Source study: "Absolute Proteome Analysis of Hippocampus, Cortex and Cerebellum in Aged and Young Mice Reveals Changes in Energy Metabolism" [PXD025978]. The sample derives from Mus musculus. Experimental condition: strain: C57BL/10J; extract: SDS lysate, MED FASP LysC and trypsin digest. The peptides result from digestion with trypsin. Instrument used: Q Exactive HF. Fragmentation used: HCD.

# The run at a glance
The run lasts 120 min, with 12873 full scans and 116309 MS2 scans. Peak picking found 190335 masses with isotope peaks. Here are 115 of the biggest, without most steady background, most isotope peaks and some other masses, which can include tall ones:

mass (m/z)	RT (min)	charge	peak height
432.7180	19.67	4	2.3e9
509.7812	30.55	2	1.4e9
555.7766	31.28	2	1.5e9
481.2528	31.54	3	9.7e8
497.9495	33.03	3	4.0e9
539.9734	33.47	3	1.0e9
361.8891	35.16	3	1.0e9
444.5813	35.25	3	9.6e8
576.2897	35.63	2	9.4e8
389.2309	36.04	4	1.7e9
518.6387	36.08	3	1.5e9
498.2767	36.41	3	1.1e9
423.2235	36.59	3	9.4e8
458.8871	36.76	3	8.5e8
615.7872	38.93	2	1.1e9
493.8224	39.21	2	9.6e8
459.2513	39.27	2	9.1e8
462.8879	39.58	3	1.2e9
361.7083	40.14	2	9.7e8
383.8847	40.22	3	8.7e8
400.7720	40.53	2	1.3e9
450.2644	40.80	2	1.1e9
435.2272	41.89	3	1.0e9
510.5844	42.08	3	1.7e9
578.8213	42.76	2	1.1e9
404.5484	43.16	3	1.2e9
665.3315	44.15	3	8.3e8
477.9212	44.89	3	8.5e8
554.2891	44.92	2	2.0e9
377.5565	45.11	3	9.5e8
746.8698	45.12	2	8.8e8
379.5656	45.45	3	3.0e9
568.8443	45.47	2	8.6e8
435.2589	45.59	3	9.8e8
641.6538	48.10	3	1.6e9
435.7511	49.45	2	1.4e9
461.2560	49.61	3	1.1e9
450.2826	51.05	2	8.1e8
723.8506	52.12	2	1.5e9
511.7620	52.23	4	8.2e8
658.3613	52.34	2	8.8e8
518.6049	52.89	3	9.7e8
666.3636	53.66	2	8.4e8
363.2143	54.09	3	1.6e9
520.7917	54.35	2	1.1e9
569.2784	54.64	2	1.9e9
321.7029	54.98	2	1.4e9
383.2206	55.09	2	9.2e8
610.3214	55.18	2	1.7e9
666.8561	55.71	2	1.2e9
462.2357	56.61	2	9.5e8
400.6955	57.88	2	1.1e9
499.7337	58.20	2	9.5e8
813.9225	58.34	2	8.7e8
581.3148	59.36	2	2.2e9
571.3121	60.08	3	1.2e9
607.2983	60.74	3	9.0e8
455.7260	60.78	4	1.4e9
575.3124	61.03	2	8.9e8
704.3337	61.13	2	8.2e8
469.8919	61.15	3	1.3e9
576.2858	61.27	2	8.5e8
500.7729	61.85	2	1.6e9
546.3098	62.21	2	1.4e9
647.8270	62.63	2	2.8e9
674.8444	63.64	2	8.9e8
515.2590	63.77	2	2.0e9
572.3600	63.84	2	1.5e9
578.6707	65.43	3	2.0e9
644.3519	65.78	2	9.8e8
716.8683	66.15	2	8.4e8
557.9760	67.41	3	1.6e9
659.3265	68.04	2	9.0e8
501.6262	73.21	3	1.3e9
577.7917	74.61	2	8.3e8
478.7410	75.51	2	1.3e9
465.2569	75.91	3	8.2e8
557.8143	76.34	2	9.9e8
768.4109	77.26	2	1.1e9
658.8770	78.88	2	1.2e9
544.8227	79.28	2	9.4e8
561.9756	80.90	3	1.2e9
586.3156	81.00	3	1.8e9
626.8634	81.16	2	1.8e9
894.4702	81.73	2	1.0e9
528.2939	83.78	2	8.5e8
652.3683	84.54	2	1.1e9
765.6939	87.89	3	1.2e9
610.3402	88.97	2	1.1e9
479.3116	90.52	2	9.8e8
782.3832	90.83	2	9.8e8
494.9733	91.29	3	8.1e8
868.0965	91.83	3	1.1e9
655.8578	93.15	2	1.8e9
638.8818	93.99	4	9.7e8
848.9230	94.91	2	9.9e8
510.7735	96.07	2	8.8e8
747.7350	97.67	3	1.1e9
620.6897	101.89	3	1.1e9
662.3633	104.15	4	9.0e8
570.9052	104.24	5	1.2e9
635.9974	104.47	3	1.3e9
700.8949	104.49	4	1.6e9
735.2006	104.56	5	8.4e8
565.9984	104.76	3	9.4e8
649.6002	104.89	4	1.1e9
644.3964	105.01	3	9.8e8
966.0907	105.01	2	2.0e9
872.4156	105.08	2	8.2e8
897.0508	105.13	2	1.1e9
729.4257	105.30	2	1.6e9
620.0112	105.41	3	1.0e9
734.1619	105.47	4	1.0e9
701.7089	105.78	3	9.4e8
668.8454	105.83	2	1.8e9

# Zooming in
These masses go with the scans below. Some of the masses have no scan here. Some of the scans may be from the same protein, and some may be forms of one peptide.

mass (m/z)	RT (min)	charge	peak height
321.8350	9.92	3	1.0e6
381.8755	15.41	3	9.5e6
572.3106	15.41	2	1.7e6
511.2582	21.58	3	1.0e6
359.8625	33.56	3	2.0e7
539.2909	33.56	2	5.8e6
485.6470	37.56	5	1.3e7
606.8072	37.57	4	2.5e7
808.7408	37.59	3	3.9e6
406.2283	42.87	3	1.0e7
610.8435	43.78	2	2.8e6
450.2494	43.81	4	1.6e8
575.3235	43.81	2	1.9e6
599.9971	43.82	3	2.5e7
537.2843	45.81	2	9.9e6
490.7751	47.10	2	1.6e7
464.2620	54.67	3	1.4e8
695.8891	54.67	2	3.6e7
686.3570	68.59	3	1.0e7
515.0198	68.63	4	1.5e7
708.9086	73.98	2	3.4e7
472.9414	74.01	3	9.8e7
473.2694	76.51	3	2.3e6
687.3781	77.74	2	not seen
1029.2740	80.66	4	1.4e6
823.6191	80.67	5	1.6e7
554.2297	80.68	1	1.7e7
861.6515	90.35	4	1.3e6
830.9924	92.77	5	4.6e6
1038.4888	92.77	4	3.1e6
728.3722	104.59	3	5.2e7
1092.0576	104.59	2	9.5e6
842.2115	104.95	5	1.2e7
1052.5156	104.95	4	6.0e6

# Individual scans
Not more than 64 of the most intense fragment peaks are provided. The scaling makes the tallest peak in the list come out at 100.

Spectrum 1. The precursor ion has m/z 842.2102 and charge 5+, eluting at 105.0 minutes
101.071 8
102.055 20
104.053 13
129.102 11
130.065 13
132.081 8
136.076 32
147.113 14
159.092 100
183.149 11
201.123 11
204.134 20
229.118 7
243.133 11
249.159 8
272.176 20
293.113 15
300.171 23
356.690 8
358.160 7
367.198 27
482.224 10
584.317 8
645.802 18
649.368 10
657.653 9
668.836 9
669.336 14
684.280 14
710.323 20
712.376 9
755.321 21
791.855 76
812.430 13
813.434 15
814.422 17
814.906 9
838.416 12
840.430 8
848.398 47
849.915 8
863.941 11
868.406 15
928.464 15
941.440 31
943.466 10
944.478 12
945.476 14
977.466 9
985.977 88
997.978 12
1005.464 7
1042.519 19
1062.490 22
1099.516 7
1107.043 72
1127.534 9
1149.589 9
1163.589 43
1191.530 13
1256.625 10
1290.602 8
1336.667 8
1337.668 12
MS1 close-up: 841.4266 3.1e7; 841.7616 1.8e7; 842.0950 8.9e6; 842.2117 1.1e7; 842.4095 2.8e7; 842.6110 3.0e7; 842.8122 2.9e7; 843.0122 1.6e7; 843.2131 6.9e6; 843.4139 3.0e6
Putative peptide: LREANQQQQFNRNVEDIELWLYEVEGHLASDDYGK [0.99]
From: Spectrin alpha chain, non-erythrocytic 1 (Sptan1, P16546)
Marked peaks: imm(Q) = 101.071, imm(E) = 102.055, y1-H2O = 129.102, imm(Y) = 136.076, y1 = 147.113, imm(W) = 159.092, internal-VE-CO = 201.123, y2 = 204.134, internal-VE = 229.118, internal-IE = 243.133, internal-LW-CO = 272.176, internal-YE = 293.113, internal-LW = 300.171, b6²⁺ = 356.690, internal-EDI = 358.160, y3 = 367.198, y4 = 482.224, b5 = 584.317, y12²⁺ = 645.802, b16³⁺ = 657.653, y6 = 684.280, y13²⁺ = 710.323, b6 = 712.376, y7 = 755.321, y14²⁺ = 791.855, b7 = 840.430, y15²⁺ = 848.398, b14²⁺ = 863.941, y8 = 868.406, b15²⁺ = 928.464, y16²⁺ = 941.440, b16-NH3²⁺ = 977.466, b16²⁺ = 985.977, y17²⁺ = 997.978, y9 = 1005.464, b17²⁺ = 1042.519, y10 = 1062.490, b18²⁺ = 1107.043, b19²⁺ = 1163.589, y11 = 1191.530, b20²⁺ = 1256.625, y12 = 1290.602

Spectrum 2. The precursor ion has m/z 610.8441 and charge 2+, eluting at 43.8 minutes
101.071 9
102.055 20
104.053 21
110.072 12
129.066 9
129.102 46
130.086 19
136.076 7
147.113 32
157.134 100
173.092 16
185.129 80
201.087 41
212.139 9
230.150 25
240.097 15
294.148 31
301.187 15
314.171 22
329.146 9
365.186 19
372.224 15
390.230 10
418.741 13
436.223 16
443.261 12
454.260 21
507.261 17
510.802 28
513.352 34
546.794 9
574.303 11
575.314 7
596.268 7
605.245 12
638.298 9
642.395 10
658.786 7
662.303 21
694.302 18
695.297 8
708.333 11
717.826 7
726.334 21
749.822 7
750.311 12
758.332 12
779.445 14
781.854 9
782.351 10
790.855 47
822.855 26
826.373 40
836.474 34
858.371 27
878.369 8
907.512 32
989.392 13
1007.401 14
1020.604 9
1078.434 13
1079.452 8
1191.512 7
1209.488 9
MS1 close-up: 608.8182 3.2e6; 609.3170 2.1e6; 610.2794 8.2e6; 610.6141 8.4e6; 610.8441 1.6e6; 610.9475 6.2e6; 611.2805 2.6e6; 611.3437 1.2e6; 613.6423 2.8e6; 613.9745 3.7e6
Putative peptide: AEIAGHEPRIK [0.99]
From: Spectrin alpha chain, non-erythrocytic 1 (Sptan1, P16546)
Marked peaks: imm(E) = 102.055, imm(H) = 110.072, y1-H2O = 129.102, y1-NH3 = 130.086, y1 = 147.113, a2 = 173.092, b2 = 201.087, b3 = 314.171, y6²⁺ = 390.230, y7²⁺ = 418.741, y8²⁺ = 454.260, y9²⁺ = 510.802, y4 = 513.352, y5 = 642.395, b7 = 708.333, y7 = 836.474, y8 = 907.512, y9 = 1020.604

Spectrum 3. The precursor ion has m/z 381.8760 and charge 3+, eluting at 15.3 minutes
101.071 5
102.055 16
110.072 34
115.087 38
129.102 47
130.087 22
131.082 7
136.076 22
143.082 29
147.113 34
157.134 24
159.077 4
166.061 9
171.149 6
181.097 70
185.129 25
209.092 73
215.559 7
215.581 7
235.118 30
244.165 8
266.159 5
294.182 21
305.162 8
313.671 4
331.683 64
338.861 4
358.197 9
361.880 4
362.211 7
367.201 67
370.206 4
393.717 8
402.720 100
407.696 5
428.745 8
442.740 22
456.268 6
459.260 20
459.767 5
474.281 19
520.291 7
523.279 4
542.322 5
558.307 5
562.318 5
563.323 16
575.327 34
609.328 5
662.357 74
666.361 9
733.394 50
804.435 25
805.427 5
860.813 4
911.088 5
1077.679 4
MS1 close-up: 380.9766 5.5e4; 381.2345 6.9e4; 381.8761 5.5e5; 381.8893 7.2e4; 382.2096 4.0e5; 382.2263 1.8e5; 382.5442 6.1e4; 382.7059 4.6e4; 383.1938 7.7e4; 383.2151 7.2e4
Putative peptide: EPIAASTNRGK [0.99]
From: Spectrin alpha chain, non-erythrocytic 1 (Sptan1, P16546)
Marked peaks: a1 = 102.055, internal-AA-CO = 115.087, y1-H2O = 129.102, y1-NH3 = 130.087, internal-AS-CO = 131.082, internal-AA = 143.082, y1 = 147.113, internal-IA-CO = 157.134, internal-AS = 159.077, internal-IA = 185.129, b2-H2O = 209.092, y6²⁺ = 331.683, y10³⁺ = 338.861, y7-H2O²⁺ = 358.197, y7²⁺ = 367.201, y8-H2O²⁺ = 393.717, y8²⁺ = 402.720, y4-H2O = 456.268, y9²⁺ = 459.260, y4 = 474.281, y5 = 575.327, y6 = 662.357, y7 = 733.394, y8 = 804.435

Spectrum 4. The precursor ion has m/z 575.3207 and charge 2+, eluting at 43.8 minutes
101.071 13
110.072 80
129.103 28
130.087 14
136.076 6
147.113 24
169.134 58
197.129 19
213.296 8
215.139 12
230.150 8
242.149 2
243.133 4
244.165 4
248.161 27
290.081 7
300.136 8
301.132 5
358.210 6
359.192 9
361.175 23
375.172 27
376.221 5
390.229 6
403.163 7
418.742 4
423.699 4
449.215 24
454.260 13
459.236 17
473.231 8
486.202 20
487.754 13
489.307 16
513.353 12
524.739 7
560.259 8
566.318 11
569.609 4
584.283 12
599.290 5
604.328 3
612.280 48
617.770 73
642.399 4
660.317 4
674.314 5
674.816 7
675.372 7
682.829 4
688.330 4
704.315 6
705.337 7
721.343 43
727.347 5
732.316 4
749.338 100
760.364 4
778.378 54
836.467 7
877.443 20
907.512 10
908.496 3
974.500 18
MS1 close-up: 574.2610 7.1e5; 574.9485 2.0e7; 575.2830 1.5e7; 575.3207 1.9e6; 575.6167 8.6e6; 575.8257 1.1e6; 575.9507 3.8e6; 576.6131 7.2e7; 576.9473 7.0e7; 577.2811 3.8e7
Compared with scan 2, the neutral mass is about 71.05 Da lighter. The two peak together, so the shorter may have broken off the longer in the ion source. Shared peaks include scan 2's y1, y4, y5, y6²⁺, y7, y7²⁺, y8 and y8²⁺.
Putative peptide: EIAGHEPRIK [0.85]
From: Spectrin alpha chain, non-erythrocytic 1 (Sptan1, P16546)
Marked peaks: imm(H) = 110.072, y1-H2O = 129.103, y1-NH3 = 130.087, y1 = 147.113, a2 = 215.139, b2 = 243.133, y6²⁺ = 390.229, y7²⁺ = 418.742, y8²⁺ = 454.260, y4 = 513.353, precursor-H2O²⁺ = 566.318, y5 = 642.399, y7 = 836.467, y8 = 907.512

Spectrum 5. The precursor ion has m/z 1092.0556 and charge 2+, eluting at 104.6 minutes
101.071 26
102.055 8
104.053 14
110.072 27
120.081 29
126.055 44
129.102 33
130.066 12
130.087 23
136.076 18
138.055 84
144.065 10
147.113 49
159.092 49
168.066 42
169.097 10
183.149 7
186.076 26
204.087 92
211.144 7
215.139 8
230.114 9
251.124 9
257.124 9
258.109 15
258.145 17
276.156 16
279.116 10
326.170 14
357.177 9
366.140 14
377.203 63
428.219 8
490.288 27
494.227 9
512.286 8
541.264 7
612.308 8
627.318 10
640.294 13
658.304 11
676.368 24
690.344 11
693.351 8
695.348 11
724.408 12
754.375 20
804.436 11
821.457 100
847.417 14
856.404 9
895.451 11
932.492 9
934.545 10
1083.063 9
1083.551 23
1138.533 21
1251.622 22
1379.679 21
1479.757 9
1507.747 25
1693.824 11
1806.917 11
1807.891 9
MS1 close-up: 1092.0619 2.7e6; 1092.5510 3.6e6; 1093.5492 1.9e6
Putative peptide: FMLFREANELQQWITEK [0.99]
From: Spectrin alpha chain, non-erythrocytic 1 (Sptan1, P16546)
Marked peaks: imm(Q) = 101.071, imm(E) = 102.055, imm(M) = 104.053, imm(F) = 120.081, y1-H2O = 129.102, y1-NH3 = 130.087, y1 = 147.113, imm(W) = 159.092, internal-IT = 215.139, a2 = 251.124, internal-QQ = 257.124, y2-H2O = 258.145, y2 = 276.156, b2 = 279.116, internal-NEL = 357.177, y3 = 377.203, y4 = 490.288, y5 = 676.368, b11²⁺ = 690.344, b12²⁺ = 754.375, y6 = 804.436, b13²⁺ = 847.417, b7 = 895.451, y7 = 932.492, precursor-NH3²⁺ = 1083.551, b9 = 1138.533, b10 = 1251.622, b11 = 1379.679, b12 = 1507.747, b13 = 1693.824, b14 = 1806.917

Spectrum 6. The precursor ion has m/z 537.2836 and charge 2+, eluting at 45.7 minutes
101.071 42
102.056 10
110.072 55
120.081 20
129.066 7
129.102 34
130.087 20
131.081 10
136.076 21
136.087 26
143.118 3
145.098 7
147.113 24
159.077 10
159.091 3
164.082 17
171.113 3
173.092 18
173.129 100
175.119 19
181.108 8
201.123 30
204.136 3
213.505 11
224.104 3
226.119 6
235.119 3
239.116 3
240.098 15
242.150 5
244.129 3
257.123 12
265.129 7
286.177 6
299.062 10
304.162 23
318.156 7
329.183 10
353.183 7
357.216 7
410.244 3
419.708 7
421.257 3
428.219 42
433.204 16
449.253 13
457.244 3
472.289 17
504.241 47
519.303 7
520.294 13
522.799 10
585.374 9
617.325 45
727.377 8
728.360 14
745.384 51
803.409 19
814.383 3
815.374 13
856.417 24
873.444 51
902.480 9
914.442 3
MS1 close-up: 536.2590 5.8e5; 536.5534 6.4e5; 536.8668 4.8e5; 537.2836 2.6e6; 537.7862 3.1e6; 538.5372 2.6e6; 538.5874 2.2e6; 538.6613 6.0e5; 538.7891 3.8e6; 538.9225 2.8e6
Putative peptide: SLQQLAEER [0.99]
From: Spectrin alpha chain, non-erythrocytic 1 (Sptan1, P16546)
Marked peaks: imm(Q) = 101.071, imm(E) = 102.056, a2 = 173.129, y1 = 175.119, b2 = 201.123, internal-LQ = 242.150, internal-QQ = 257.123, y2 = 304.162, b3 = 329.183, y7-H2O²⁺ = 428.219, y3 = 433.204, b4 = 457.244, y4 = 504.241, y5 = 617.325, y6-H2O = 727.377, y6-NH3 = 728.360, y6 = 745.384, y7-NH3 = 856.417, y7 = 873.444

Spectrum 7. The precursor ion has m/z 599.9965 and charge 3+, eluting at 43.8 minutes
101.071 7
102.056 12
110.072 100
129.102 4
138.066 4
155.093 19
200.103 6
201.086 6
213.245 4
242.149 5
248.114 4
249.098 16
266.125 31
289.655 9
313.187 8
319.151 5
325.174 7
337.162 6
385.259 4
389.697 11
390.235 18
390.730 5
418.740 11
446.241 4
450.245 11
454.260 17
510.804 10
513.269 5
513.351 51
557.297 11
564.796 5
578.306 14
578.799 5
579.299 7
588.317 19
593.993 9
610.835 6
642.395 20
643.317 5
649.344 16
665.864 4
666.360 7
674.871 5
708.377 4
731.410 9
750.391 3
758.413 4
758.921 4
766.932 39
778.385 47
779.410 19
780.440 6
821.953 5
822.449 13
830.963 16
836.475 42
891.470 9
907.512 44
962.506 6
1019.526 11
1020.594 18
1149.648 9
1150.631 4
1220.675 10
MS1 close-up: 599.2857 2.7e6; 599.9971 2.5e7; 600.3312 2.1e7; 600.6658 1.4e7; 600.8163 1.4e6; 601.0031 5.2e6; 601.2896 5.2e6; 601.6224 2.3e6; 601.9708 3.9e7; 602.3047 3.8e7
Against scan 2, the neutral mass is about 577.29 Da heavier. Recurring here: that scan's y5, y6²⁺, y7, y7²⁺, y8, y8²⁺, y9 and y9²⁺. Shifted by that mass: that scan's b2 to 778.385 (b7 here), b3 to 891.470 (b8 here).
Putative peptide: HQALQAEIAGHEPRIK [0.99]
From: Spectrin alpha chain, non-erythrocytic 1 (Sptan1, P16546)
Marked peaks: imm(Q) = 101.071, imm(E) = 102.056, imm(H) = 110.072, y1-H2O = 129.102, internal-QA = 200.103, internal-AE = 201.086, internal-LQ = 242.149, b2-H2O = 248.114, b2-NH3 = 249.098, b2 = 266.125, b5²⁺ = 289.655, y5-NH3²⁺ = 313.187, b3-H2O = 319.151, b6²⁺ = 325.174, b3 = 337.162, b7²⁺ = 389.697, y6²⁺ = 390.235, y7²⁺ = 418.740, b8²⁺ = 446.241, b4 = 450.245, y8²⁺ = 454.260, y9²⁺ = 510.804, y4 = 513.351, b5 = 578.306, b11²⁺ = 578.799, b11²⁺+i = 579.299, precursor-H2O³⁺ = 593.993, y11²⁺ = 610.835, y5 = 642.395, b12²⁺ = 643.317, b6 = 649.344, y12-H2O²⁺ = 665.864, y12-NH3²⁺ = 666.360, y12²⁺ = 674.871, y13²⁺ = 731.410, a7 = 750.391, y14-NH3²⁺ = 758.413, y14-NH3²⁺+i = 758.921, y14²⁺ = 766.932, b7 = 778.385, y15-H2O²⁺ = 821.953, y15-NH3²⁺ = 822.449, y15²⁺ = 830.963, y7 = 836.475, b8 = 891.470, y8 = 907.512, b9 = 962.506, b10 = 1019.526, y9 = 1020.594, y10 = 1149.648, y11 = 1220.675

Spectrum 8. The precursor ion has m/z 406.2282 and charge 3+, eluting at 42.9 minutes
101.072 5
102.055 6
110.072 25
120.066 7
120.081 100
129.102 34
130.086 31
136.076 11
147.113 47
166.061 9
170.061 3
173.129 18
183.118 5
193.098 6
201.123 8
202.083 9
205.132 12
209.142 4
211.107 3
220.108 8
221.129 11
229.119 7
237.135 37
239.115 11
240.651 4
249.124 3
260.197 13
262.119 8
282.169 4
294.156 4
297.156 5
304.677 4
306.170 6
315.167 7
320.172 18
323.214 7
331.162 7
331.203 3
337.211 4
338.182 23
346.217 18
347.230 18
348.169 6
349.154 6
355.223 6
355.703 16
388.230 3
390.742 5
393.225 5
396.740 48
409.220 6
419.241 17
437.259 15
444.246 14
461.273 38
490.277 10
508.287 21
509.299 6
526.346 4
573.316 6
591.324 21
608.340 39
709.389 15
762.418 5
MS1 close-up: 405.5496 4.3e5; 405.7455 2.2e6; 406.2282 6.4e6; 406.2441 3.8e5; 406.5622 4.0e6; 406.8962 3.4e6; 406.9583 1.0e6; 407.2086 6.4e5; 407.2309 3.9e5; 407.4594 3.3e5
Putative peptide: VHTVATFNSIK [0.99]
From: Spectrin alpha chain, non-erythrocytic 1 (Sptan1, P16546)
Marked peaks: imm(H) = 110.072, imm(F) = 120.081, y1-H2O = 129.102, y1-NH3 = 130.086, y1 = 147.113, internal-TV-CO = 173.129, internal-TV = 201.123, internal-NS = 202.083, a2 = 209.142, internal-TF-CO = 221.129, b2 = 237.135, internal-HT = 239.115, internal-TF = 249.124, y2 = 260.197, internal-FN = 262.119, internal-NSI-H2O = 297.156, y5²⁺ = 304.677, internal-NSI = 315.167, b3-H2O = 320.172, b3 = 338.182, y3 = 347.230, internal-FNS = 349.154, internal-HTVA = 409.220, b4-H2O = 419.241, y4-NH3 = 444.246, y4 = 461.273, b5-H2O = 490.277, b5 = 508.287, b6-H2O = 591.324, y5 = 608.340, y6 = 709.389, y7-H2O = 762.418

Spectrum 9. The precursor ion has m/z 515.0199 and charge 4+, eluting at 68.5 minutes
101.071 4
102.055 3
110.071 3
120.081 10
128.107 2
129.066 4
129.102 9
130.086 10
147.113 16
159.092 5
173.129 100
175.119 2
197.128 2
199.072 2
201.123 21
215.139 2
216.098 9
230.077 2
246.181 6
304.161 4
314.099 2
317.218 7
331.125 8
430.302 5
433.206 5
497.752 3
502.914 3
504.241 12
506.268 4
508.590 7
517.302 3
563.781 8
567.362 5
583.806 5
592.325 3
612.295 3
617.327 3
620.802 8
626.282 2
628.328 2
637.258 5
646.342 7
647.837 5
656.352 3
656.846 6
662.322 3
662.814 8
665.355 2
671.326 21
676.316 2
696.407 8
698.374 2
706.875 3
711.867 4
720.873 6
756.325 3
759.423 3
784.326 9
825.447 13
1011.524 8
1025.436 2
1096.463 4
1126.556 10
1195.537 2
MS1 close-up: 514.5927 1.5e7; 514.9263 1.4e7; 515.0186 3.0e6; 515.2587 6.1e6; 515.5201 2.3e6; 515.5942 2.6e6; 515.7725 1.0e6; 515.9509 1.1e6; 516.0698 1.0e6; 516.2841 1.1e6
Relative to scan 6, the neutral mass is about 983.50 Da heavier. Shared peaks include that scan's y1, y2, y3, y4 and y5.
Putative peptide: ELNERWRSLQQLAEER [0.90]
From: Spectrin alpha chain, non-erythrocytic 1 (Sptan1, P16546)
Marked peaks: imm(Q) = 101.071, a1 = 102.055, imm(W) = 159.092, y1 = 175.119, a2 = 215.139, y2 = 304.161, y3 = 433.206, y4 = 504.241, b9-H2O²⁺ = 583.806, y5 = 617.327, b15³⁺ = 628.328, b10-H2O²⁺ = 647.837, b10²⁺ = 656.846, b11-H2O²⁺ = 711.867, b11²⁺ = 720.873
Looks chimeric with: SLTNDWEEHLAVK, charge 3, m/z 514.59; its peaks: y1 = 147.113, b2 = 201.123, y2 = 246.181, y3 = 317.218, y4 = 430.302, y5 = 567.362, y6 = 696.407, y7 = 825.447, y8 = 1011.524, y9 = 1126.556

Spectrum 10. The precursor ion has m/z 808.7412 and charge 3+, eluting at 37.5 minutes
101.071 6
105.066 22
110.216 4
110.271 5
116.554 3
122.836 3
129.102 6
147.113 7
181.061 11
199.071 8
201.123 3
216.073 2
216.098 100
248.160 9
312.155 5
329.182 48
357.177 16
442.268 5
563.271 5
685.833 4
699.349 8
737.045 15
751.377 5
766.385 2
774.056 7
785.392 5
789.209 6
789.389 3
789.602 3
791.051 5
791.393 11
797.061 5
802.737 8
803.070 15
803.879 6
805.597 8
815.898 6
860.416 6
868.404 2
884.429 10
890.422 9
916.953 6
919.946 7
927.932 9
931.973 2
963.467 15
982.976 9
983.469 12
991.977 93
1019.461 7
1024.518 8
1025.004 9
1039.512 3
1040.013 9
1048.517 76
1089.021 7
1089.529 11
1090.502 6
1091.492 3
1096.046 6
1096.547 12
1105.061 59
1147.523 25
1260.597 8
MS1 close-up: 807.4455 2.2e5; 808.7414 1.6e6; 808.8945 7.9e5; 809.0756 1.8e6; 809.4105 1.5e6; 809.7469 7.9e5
Putative peptide: SQLLGSAHEVQRFHRDADETK [0.99]
From: Spectrin alpha chain, non-erythrocytic 1 (Sptan1, P16546)
Marked peaks: imm(Q) = 101.071, y1-H2O = 129.102, y1 = 147.113, b2-NH3 = 199.071, b2 = 216.098, y2 = 248.160, b3-NH3 = 312.155, b3 = 329.182, b4 = 442.268, y5 = 563.271, y18³⁺ = 699.349, y19³⁺ = 737.045, y12²⁺ = 751.377, precursor-H2O³⁺ = 802.737, precursor-NH3³⁺ = 803.070, y13²⁺ = 815.898, y14²⁺ = 884.429, y15²⁺ = 919.946, y16²⁺ = 963.467, y17-H2O²⁺ = 982.976, y17-NH3²⁺ = 983.469, y17²⁺ = 991.977, b18²⁺ = 1024.518, y18-H2O²⁺ = 1039.512, y18-NH3²⁺ = 1040.013, y18²⁺ = 1048.517, b19²⁺ = 1089.021, b19²⁺+i = 1089.529, y19-H2O²⁺ = 1096.046, y19-NH3²⁺ = 1096.547, y19²⁺ = 1105.061
Looks chimeric with: VEQLGAEGNVEESQK, charge 2, m/z 808.89; its peaks: b3 = 357.177, y8 = 890.422, y9 = 1019.461, y10 = 1090.502, y11 = 1147.523

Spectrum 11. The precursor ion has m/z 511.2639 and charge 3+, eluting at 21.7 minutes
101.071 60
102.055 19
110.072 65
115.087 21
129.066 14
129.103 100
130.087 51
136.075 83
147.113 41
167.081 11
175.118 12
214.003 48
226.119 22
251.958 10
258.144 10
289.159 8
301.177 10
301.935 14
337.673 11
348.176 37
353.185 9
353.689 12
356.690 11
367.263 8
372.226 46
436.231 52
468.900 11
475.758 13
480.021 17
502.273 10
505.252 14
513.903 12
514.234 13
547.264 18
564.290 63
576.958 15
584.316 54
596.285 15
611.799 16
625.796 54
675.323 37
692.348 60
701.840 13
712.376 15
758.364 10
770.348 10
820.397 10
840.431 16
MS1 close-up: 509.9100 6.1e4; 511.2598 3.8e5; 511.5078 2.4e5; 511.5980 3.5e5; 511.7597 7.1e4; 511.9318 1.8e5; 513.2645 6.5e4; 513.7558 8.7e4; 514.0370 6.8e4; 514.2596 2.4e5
Relative to scan 1, the neutral mass is about 2675.24 Da lighter. Shared peaks include that scan's b5, b6, b6²⁺ and b7.
Putative peptide: LREANQQQQFNR [0.99]
From: Spectrin alpha chain, non-erythrocytic 1 (Sptan1, P16546)
Marked peaks: imm(Q) = 101.071, imm(E) = 102.055, y1 = 175.118, y2 = 289.159, b6-NH3²⁺ = 348.176, b6²⁺ = 356.690, y3 = 436.231, precursor-H2O³⁺ = 505.252, y4-NH3 = 547.264, y4 = 564.290, b5 = 584.316, y5-NH3 = 675.323, y5 = 692.348, b6 = 712.376, y6 = 820.397, b7 = 840.431

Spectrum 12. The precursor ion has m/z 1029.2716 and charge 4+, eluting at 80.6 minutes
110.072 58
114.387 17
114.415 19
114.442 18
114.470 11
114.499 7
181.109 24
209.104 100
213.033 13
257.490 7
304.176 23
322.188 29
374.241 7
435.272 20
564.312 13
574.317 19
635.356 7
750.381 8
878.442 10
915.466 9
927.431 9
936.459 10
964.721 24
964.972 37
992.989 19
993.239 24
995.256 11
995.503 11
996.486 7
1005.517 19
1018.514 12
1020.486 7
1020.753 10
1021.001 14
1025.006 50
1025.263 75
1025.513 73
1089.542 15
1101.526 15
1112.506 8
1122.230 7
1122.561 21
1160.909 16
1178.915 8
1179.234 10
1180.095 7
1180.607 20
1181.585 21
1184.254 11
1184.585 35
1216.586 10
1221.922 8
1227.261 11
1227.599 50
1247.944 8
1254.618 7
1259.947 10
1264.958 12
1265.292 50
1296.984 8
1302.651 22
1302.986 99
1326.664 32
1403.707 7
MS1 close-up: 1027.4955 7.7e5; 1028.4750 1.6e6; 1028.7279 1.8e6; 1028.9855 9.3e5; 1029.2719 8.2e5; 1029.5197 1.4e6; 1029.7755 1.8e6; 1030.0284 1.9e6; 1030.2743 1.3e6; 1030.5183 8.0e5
Putative peptide: HALLEADVAAHQDRIDGITIQARQFQDAGHFDAENIK [0.90]
From: Spectrin alpha chain, non-erythrocytic 1 (Sptan1, P16546)
Marked peaks: imm(H) = 110.072, a2 = 181.109, b2 = 209.104, b3-H2O = 304.176, b3 = 322.188, y3 = 374.241, b4 = 435.272, b5 = 564.312, y5 = 574.317, b6 = 635.356, b7 = 750.381, b16²⁺ = 878.442, b19-NH3²⁺ = 1005.517, precursor-NH3⁴⁺ = 1025.006, precursor-NH3⁴⁺+i = 1025.263, precursor-NH3⁴⁺+2i = 1025.513, y10 = 1101.526, y30³⁺ = 1122.230, y30³⁺+i = 1122.561, y21²⁺ = 1180.095, y32³⁺ = 1184.254, y32³⁺+i = 1184.585, y33³⁺ = 1227.261, y34³⁺ = 1264.958, y34³⁺+i = 1265.292, y35³⁺ = 1302.651

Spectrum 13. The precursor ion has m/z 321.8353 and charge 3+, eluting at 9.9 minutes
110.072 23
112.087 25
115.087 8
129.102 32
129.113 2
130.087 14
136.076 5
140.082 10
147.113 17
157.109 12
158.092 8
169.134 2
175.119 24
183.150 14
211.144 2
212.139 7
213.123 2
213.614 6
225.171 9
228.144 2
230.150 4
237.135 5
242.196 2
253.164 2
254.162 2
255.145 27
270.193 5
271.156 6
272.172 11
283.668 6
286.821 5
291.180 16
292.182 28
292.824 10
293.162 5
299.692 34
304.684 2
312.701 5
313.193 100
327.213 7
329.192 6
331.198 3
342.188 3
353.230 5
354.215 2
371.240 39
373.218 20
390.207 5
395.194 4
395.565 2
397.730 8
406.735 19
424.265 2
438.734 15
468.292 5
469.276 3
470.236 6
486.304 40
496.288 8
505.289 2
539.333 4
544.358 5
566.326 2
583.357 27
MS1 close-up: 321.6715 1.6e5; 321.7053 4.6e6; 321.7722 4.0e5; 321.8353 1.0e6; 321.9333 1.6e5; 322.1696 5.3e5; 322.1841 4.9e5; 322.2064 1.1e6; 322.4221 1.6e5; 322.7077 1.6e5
Putative peptide: SPREVTM[+15.9949]K [0.98]
From: Spectrin alpha chain, non-erythrocytic 1 (Sptan1, P16546)
Marked peaks: imm(R-NH3) = 112.087, y1-H2O = 129.102, imm(R) = 129.113, y1-NH3 = 130.087, y1 = 147.113, y2-CH4SO = 230.150, y7³⁺ = 292.824, y3-CH4SO = 331.198, y6²⁺ = 390.207, y3 = 395.194, y7-CH4SO²⁺ = 406.735, y7²⁺ = 438.734, b4 = 470.236

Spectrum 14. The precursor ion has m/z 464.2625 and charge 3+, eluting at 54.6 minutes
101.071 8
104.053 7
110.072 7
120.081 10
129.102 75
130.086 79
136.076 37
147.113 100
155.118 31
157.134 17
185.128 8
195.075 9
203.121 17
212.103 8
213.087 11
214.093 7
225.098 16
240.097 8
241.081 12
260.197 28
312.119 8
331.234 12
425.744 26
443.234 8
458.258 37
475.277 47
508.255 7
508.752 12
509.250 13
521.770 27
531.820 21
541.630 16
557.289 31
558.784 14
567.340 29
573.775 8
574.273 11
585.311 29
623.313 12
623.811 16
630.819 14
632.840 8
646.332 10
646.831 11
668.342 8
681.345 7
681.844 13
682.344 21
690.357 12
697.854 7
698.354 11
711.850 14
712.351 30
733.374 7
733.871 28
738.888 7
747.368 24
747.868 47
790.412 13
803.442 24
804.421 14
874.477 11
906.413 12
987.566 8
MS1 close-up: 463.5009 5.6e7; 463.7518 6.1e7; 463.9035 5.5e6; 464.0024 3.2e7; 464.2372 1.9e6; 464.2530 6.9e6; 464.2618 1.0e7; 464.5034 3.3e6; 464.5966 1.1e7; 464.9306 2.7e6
Putative peptide: QEALVARYEALK [0.99]
From: Spectrin alpha chain, non-erythrocytic 1 (Sptan1, P16546)
Marked peaks: a1 = 101.071, y1-H2O = 129.102, y1-NH3 = 130.086, imm(Y) = 136.076, y1 = 147.113, internal-AL-CO = 157.134, internal-AL = 185.128, b2-H2O = 240.097, b2-NH3 = 241.081, y2 = 260.197, b3-NH3 = 312.119, y3 = 331.234, y7²⁺ = 425.744, precursor-H2O³⁺ = 458.258, y8²⁺ = 475.277, b9-H2O²⁺ = 521.770, y9²⁺ = 531.820, b10-H2O²⁺ = 557.289, y10²⁺ = 567.340

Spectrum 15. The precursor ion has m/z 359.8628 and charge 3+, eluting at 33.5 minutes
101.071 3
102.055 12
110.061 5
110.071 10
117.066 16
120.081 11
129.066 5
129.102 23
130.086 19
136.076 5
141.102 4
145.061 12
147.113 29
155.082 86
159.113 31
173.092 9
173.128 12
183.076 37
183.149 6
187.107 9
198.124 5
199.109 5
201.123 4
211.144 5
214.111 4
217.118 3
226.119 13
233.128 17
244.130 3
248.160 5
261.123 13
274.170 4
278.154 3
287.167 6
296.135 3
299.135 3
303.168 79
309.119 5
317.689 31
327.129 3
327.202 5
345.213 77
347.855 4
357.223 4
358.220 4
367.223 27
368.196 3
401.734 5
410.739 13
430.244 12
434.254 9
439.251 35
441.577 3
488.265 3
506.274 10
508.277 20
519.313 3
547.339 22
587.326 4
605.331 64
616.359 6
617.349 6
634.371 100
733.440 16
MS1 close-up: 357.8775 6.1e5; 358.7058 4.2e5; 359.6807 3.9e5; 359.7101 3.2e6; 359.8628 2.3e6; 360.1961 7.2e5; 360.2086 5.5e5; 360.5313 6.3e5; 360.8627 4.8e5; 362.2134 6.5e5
Putative peptide: EAGSVSLRMK [0.99]
From: Spectrin alpha chain, non-erythrocytic 1 (Sptan1, P16546)
Marked peaks: internal-AG-CO = 101.071, a1 = 102.055, internal-GS-CO = 117.066, internal-AG = 129.066, y1-H2O = 129.102, y1-NH3 = 130.086, internal-GS = 145.061, y1 = 147.113, internal-SV-CO = 159.113, a2 = 173.092, internal-SL-CO = 173.128, b2-H2O = 183.076, internal-SV = 187.107, internal-SL = 201.123, internal-GSV-H2O = 226.119, internal-GSV = 244.130, y4²⁺ = 274.170, y2 = 278.154, y5²⁺ = 317.689, b4-H2O = 327.129, internal-SLR = 357.223, y6-H2O²⁺ = 358.220, y6²⁺ = 367.223, y7-H2O²⁺ = 401.734, y7²⁺ = 410.739, y8-H2O²⁺ = 430.244, y3 = 434.254, y8²⁺ = 439.251, internal-SLRM = 488.265, y4 = 547.339, y5-H2O = 616.359, y5-NH3 = 617.349, y5 = 634.371, y6 = 733.440

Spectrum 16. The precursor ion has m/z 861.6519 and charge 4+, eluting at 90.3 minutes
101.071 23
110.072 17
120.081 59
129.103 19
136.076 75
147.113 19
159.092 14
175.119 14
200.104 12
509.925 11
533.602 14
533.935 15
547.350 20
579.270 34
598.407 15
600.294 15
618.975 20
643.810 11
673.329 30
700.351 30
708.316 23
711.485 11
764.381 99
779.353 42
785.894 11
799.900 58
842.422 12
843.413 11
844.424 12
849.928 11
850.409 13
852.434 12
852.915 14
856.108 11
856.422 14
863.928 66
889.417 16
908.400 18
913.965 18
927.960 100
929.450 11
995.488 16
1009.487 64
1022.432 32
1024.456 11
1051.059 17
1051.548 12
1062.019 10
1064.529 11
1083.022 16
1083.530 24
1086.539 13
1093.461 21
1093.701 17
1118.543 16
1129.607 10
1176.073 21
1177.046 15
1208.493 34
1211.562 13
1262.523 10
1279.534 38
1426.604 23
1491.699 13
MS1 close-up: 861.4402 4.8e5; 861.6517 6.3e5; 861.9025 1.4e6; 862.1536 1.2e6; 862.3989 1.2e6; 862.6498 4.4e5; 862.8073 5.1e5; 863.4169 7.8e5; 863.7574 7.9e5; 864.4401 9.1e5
Putative peptide: ASQRRQDLEDSLQAQQYFADANEAESWMR [0.99]
From: Spectrin alpha chain, non-erythrocytic 1 (Sptan1, P16546)
Marked peaks: imm(Q) = 101.071, imm(F) = 120.081, imm(Y) = 136.076, imm(W) = 159.092, y1 = 175.119, internal-QA = 200.104, b13³⁺ = 509.925, b14³⁺ = 533.602, b14³⁺+i = 533.935, y4 = 579.270, b10²⁺ = 600.294, b16³⁺ = 618.975, b11²⁺ = 643.810, b17³⁺ = 673.329, b12²⁺ = 700.351, y5 = 708.316, b13²⁺ = 764.381, y6 = 779.353, b14²⁺ = 799.900, b7 = 842.422, b15²⁺ = 863.928, y7 = 908.400, b16²⁺ = 927.960, b17²⁺ = 1009.487, y8 = 1022.432, b18²⁺ = 1083.022, b18²⁺+i = 1083.530, y9 = 1093.461, b19²⁺ = 1118.543, b20²⁺ = 1176.073, y10 = 1208.493, b21²⁺ = 1211.562, y11-NH3 = 1262.523, y11 = 1279.534, y12 = 1426.604

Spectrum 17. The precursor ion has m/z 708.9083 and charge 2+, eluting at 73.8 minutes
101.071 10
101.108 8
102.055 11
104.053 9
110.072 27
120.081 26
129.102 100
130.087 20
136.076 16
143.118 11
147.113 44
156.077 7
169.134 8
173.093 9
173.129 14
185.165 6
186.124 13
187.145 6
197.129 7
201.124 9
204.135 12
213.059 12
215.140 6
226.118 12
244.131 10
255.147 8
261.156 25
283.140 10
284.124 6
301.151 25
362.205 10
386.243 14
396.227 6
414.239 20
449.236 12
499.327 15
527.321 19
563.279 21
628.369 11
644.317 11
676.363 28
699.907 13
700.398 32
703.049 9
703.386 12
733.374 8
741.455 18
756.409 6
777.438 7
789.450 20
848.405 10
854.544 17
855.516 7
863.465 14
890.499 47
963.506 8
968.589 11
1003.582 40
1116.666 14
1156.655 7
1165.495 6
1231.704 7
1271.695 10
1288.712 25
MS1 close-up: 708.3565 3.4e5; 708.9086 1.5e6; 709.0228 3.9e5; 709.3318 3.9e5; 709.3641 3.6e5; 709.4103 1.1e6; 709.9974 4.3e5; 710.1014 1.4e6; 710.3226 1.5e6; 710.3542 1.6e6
Putative peptide: KGDILTLLNSTNK [0.99]
From: Spectrin alpha chain, non-erythrocytic 1 (Sptan1, P16546)
Marked peaks: a1 = 101.108, y1-H2O = 129.102, y1-NH3 = 130.087, y1 = 147.113, b2 = 186.124, internal-LT-CO = 187.145, internal-LT-H2O = 197.129, internal-LT = 215.140, y2-NH3 = 244.131, y2 = 261.156, b3-H2O = 283.140, b3-NH3 = 284.124, b3 = 301.151, y3 = 362.205, a4 = 386.243, b4-H2O = 396.227, b4 = 414.239, y4 = 449.236, a5 = 499.327, b5 = 527.321, y5 = 563.279, b6 = 628.369, y6 = 676.363, precursor-H2O²⁺ = 699.907, precursor-NH3²⁺ = 700.398, b7 = 741.455, y7 = 789.450, b8 = 854.544, y8 = 890.499, b9 = 968.589, y9 = 1003.582, y10 = 1116.666, b11 = 1156.655, y11 = 1231.704, y12-NH3 = 1271.695, y12 = 1288.712

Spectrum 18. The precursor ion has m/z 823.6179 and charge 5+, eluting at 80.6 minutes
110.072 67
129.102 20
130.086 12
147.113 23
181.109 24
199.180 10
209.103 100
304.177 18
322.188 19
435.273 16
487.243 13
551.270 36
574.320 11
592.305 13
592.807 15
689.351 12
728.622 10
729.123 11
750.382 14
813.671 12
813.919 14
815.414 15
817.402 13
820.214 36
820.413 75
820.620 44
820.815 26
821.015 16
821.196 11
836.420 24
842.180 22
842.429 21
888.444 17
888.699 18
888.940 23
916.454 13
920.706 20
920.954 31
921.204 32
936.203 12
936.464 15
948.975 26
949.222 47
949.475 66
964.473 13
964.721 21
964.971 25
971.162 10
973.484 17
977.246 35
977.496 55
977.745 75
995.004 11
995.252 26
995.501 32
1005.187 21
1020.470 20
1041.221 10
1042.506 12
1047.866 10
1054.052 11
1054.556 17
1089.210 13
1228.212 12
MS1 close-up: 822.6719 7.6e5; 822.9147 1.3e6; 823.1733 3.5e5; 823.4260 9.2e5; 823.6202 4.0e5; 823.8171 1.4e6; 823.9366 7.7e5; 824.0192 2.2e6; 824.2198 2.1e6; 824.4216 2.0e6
The same neutral mass as scan 12, at another charge and at about the same time. Recurring here: scan 12's b2, b3, b4, b7 and y5.
Putative peptide: HALLEADVAAHQDRIDGITIQARQFQDAGHFDAENIK [0.90]
From: Spectrin alpha chain, non-erythrocytic 1 (Sptan1, P16546)
Marked peaks: imm(H) = 110.072, y1-H2O = 129.102, y1-NH3 = 130.086, y1 = 147.113, a2 = 181.109, b2 = 209.103, b3-H2O = 304.177, b3 = 322.188, b4 = 435.273, y8²⁺ = 487.243, y10²⁺ = 551.270, y5 = 574.320, y6 = 689.351, b7 = 750.382, precursor-NH3⁵⁺ = 820.214, precursor-NH3⁵⁺+i = 820.413, precursor-NH3⁵⁺+2i = 820.620, precursor-NH3⁵⁺+3i = 820.815, y7 = 836.420, y8 = 973.484, b27³⁺ = 1005.187, b29³⁺ = 1047.866, y29³⁺ = 1089.210

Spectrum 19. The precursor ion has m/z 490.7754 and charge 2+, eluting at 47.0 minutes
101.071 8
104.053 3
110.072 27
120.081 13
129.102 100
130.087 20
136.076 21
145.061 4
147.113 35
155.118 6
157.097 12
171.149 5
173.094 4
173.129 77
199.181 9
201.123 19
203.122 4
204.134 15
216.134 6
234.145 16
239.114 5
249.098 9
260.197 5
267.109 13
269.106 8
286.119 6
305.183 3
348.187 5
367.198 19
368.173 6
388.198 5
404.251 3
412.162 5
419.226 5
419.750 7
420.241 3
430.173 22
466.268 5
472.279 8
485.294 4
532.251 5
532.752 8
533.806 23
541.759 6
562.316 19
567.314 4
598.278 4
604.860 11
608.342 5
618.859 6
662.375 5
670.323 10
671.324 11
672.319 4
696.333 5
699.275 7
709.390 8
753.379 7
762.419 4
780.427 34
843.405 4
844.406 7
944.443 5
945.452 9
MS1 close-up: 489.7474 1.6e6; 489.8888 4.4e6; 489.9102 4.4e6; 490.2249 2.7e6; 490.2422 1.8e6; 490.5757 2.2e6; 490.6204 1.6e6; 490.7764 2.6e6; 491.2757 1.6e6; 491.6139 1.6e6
Compared with scan 8, this peptide measures about 236.13 Da lighter. Recurring here: that scan's y1, y2, y5 and y6.
Putative peptide: TVATFNSIK [0.99]
From: Spectrin alpha chain, non-erythrocytic 1 (Sptan1, P16546)
Marked peaks: imm(F) = 120.081, y1-H2O = 129.102, y1-NH3 = 130.087, y1 = 147.113, a2 = 173.129, b2 = 201.123, y2 = 260.197, internal-VATF = 419.226, y5 = 608.342, y6 = 709.390, y7-H2O = 762.419, y7 = 780.427

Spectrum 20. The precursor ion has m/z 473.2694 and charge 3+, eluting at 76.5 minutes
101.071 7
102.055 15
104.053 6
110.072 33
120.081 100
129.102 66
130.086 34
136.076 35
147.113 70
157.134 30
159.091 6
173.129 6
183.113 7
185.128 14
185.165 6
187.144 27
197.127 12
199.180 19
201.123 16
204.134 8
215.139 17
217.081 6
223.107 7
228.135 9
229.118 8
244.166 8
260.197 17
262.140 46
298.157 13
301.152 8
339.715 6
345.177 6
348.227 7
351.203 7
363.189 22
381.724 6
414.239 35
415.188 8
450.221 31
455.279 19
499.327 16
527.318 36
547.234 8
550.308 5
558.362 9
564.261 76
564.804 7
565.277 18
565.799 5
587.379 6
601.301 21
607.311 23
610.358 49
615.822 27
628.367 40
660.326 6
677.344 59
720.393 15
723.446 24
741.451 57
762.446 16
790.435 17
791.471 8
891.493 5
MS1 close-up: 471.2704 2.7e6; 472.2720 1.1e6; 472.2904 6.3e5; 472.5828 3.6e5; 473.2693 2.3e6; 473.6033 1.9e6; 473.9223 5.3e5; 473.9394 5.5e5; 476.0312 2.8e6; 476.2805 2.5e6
Compared with scan 17, this peptide measures about 0.98 Da heavier. The peaks in common include scan 17's b3, b4, b5, b6, b7 and y1. Shifted by that mass: scan 17's y2 to 262.140, y3 to 363.189, y4 to 450.221, y5 to 564.261, y6 to 677.344.
Putative peptide: KGDILTLLNSTN[+0.9840]K [0.99]
From: Spectrin alpha chain, non-erythrocytic 1 (Sptan1, P16546)
Marked peaks: y1-H2O = 129.102, y1-NH3 = 130.086, y1 = 147.113, internal-LT-CO = 187.144, internal-LT-H2O = 197.127, internal-DI-CO = 201.123, internal-LT = 215.139, internal-TN[+0.9840] = 217.081, internal-LN = 228.135, internal-DI = 229.118, y2 = 262.140, b3 = 301.152, y3-H2O = 345.177, y3 = 363.189, b4 = 414.239, y4 = 450.221, a5 = 499.327, b5 = 527.318, y5-NH3 = 547.234, y5 = 564.261, b6-H2O = 610.358, b6 = 628.367, y6-NH3 = 660.326, y6 = 677.344, b7-H2O = 723.446, b7 = 741.451, y7 = 790.435, y8 = 891.493

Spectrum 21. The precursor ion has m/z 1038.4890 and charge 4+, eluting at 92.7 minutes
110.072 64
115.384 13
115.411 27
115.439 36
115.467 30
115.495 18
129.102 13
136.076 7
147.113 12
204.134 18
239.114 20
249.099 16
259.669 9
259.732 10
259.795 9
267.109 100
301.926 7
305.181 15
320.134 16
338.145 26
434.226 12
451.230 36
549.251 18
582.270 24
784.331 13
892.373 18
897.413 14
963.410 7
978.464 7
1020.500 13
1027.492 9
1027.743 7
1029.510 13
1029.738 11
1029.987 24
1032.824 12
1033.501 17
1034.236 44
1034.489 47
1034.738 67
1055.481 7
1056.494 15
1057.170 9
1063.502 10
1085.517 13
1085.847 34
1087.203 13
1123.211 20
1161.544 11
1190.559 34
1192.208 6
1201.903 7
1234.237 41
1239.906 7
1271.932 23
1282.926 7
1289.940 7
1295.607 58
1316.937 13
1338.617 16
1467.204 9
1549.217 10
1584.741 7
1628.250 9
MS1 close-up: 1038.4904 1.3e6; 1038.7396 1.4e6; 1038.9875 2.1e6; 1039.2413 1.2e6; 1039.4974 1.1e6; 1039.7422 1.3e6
Putative peptide: HEALMSDLSAYGSSIQALREQAQSCRQQVAPMDDETGK [0.99]
From: Spectrin alpha chain, non-erythrocytic 1 (Sptan1, P16546)
Marked peaks: imm(H) = 110.072, y1-H2O = 129.102, imm(Y) = 136.076, y1 = 147.113, y2 = 204.134, a2 = 239.114, b2-H2O = 249.099, b2 = 267.109, y3 = 305.181, b3-H2O = 320.134, b3 = 338.145, y4 = 434.226, b4 = 451.230, y5 = 549.251, b5 = 582.270, b7 = 784.331, y8 = 892.373, b8 = 897.413, y9 = 963.410, y27³⁺ = 978.464, a10 = 1027.492, y28³⁺ = 1032.824, precursor-NH3⁴⁺ = 1034.236, precursor-NH3⁴⁺+i = 1034.489, precursor-NH3⁴⁺+2i = 1034.738, b10 = 1055.481, y29³⁺ = 1056.494, b29³⁺ = 1063.502, y30³⁺ = 1085.517, y30³⁺+i = 1085.847, b30³⁺ = 1087.203, y31³⁺ = 1123.211, y32³⁺ = 1161.544, y34³⁺ = 1234.237, b34³⁺ = 1239.906, y35³⁺ = 1271.932, b35³⁺ = 1282.926, y36³⁺ = 1295.607, y37³⁺ = 1338.617, y27²⁺ = 1467.204

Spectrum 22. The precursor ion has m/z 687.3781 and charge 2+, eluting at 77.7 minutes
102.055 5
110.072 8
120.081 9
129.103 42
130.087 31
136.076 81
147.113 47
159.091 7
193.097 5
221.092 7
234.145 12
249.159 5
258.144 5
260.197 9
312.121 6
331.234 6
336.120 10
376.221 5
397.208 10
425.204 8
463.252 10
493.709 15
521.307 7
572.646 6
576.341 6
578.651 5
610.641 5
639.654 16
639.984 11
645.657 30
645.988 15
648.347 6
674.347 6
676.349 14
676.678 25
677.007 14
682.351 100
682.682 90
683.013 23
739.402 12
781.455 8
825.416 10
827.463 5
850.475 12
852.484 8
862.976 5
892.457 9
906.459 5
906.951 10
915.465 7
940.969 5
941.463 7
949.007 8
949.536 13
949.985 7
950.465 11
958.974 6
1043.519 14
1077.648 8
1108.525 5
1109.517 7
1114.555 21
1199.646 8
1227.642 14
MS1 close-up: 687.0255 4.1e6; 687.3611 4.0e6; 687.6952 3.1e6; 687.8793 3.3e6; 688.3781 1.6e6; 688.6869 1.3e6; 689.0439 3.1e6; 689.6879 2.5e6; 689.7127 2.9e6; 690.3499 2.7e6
Compared with scan 14, the neutral mass is about 17.02 Da lighter. The peaks in common include that scan's y1, y2 and y3.
Putative peptide: [-17.0265]-QEALVARYEALK [0.99]
From: Spectrin alpha chain, non-erythrocytic 1 (Sptan1, P16546)
Marked peaks: imm(E) = 102.055, y1-H2O = 129.103, y1-NH3 = 130.087, imm(Y) = 136.076, y1 = 147.113, y2 = 260.197, b3 = 312.121, y3 = 331.234, a4 = 397.208, b4 = 425.204, y7 = 850.475, y8 = 949.536, b9 = 1043.519, b10 = 1114.555, a11 = 1199.646, b11 = 1227.642

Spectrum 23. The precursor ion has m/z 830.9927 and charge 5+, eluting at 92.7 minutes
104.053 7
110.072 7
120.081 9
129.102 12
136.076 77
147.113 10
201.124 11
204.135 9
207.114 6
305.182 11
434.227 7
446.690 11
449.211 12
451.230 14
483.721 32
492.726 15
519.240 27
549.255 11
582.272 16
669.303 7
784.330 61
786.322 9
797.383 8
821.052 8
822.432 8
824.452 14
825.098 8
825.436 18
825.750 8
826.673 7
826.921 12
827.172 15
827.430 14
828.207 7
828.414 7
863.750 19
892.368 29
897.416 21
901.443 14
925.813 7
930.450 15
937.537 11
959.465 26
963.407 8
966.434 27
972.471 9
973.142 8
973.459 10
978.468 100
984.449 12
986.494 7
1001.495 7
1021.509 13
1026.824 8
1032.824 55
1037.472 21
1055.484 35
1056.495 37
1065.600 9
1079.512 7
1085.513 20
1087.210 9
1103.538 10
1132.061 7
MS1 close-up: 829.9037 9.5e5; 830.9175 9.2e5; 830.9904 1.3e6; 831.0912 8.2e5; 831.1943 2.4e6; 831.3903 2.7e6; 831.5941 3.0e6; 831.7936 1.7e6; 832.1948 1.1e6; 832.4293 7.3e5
The same neutral mass as scan 21, at another charge and at about the same time. The peaks in common include that scan's y4, y5, y8, y9, y27³⁺, y28³⁺, y29³⁺ and y30³⁺.
Putative peptide: HEALMSDLSAYGSSIQALREQAQSCRQQVAPMDDETGK [0.99]
From: Spectrin alpha chain, non-erythrocytic 1 (Sptan1, P16546)
Marked peaks: imm(M) = 104.053, imm(H) = 110.072, y1-H2O = 129.102, imm(Y) = 136.076, y1 = 147.113, internal-LS = 201.124, y2 = 204.135, y3 = 305.182, y4 = 434.227, y8²⁺ = 446.690, b8²⁺ = 449.211, b4 = 451.230, b9-H2O²⁺ = 483.721, b9²⁺ = 492.726, b10-H2O²⁺ = 519.240, y5 = 549.255, b5 = 582.272, b6 = 669.303, b7 = 784.330, y21³⁺ = 797.383, y22³⁺ = 821.052, y23³⁺ = 863.750, y8 = 892.368, b8 = 897.416, y24³⁺ = 901.443, y25³⁺ = 930.450, y26³⁺ = 959.465, y9 = 963.407, b9-H2O = 966.434, y27³⁺ = 978.468, b9 = 984.449, y28³⁺ = 1032.824, b10-H2O = 1037.472, b10 = 1055.484, y29³⁺ = 1056.495, y30³⁺ = 1085.513

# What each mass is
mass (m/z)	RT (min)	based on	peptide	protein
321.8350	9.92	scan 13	SPREVTM[+15.9949]K	Sptan1
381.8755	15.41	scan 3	EPIAASTNRGK	Sptan1
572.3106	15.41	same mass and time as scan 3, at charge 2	EPIAASTNRGK	Sptan1
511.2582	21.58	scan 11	LREANQQQQFNR	Sptan1
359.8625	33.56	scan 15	EAGSVSLRMK	Sptan1
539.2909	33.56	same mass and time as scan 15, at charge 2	EAGSVSLRMK	Sptan1
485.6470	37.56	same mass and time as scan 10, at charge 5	SQLLGSAHEVQRFHRDADETK	Sptan1
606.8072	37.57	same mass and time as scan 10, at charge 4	SQLLGSAHEVQRFHRDADETK	Sptan1
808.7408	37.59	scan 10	SQLLGSAHEVQRFHRDADETK	Sptan1
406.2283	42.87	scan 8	VHTVATFNSIK	Sptan1
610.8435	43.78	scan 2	AEIAGHEPRIK	Sptan1
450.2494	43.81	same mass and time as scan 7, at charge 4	HQALQAEIAGHEPRIK	Sptan1
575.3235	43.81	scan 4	EIAGHEPRIK	Sptan1
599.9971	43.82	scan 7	HQALQAEIAGHEPRIK	Sptan1
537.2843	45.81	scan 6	SLQQLAEER	Sptan1
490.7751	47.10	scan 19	TVATFNSIK	Sptan1
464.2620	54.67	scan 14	QEALVARYEALK	Sptan1
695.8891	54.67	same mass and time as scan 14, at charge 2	QEALVARYEALK	Sptan1
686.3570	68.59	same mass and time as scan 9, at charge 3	ELNERWRSLQQLAEER	Sptan1
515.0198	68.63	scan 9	ELNERWRSLQQLAEER	Sptan1
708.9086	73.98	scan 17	KGDILTLLNSTNK	Sptan1
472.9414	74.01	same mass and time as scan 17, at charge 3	KGDILTLLNSTNK	Sptan1
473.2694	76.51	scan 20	KGDILTLLNSTN[+0.9840]K	Sptan1
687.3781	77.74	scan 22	[-17.0265]-QEALVARYEALK	Sptan1
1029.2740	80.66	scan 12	HALLEADVAAHQDRIDGITIQARQFQDAGHFDAENIK	Sptan1
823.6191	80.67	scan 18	HALLEADVAAHQDRIDGITIQARQFQDAGHFDAENIK	Sptan1
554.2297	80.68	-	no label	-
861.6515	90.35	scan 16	ASQRRQDLEDSLQAQQYFADANEAESWMR	Sptan1
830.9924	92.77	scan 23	HEALMSDLSAYGSSIQALREQAQSCRQQVAPMDDETGK	Sptan1
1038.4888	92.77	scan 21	HEALMSDLSAYGSSIQALREQAQSCRQQVAPMDDETGK	Sptan1
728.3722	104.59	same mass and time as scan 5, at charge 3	FMLFREANELQQWITEK	Sptan1
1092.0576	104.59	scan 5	FMLFREANELQQWITEK	Sptan1
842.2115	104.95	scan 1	LREANQQQQFNRNVEDIELWLYEVEGHLASDDYGK	Sptan1
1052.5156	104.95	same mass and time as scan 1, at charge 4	LREANQQQQFNRNVEDIELWLYEVEGHLASDDYGK	Sptan1

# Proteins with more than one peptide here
- Scans 1, 2, 3, 4, 5, 6, 7, 8, 9, 10, 11, 12, 13, 14, 15, 16, 17, 18, 19, 20, 21, 22 and 23: 19 peptides of Spectrin alpha chain, non-erythrocytic 1 (Sptan1, P16546). These scans cover residues 674-708, 720-756, 759-770, 804-814, 826-841, 879-907, 932-969, 982-1002, 1058-1067, 1094-1110 and 1199-1246 of its 2472 residues.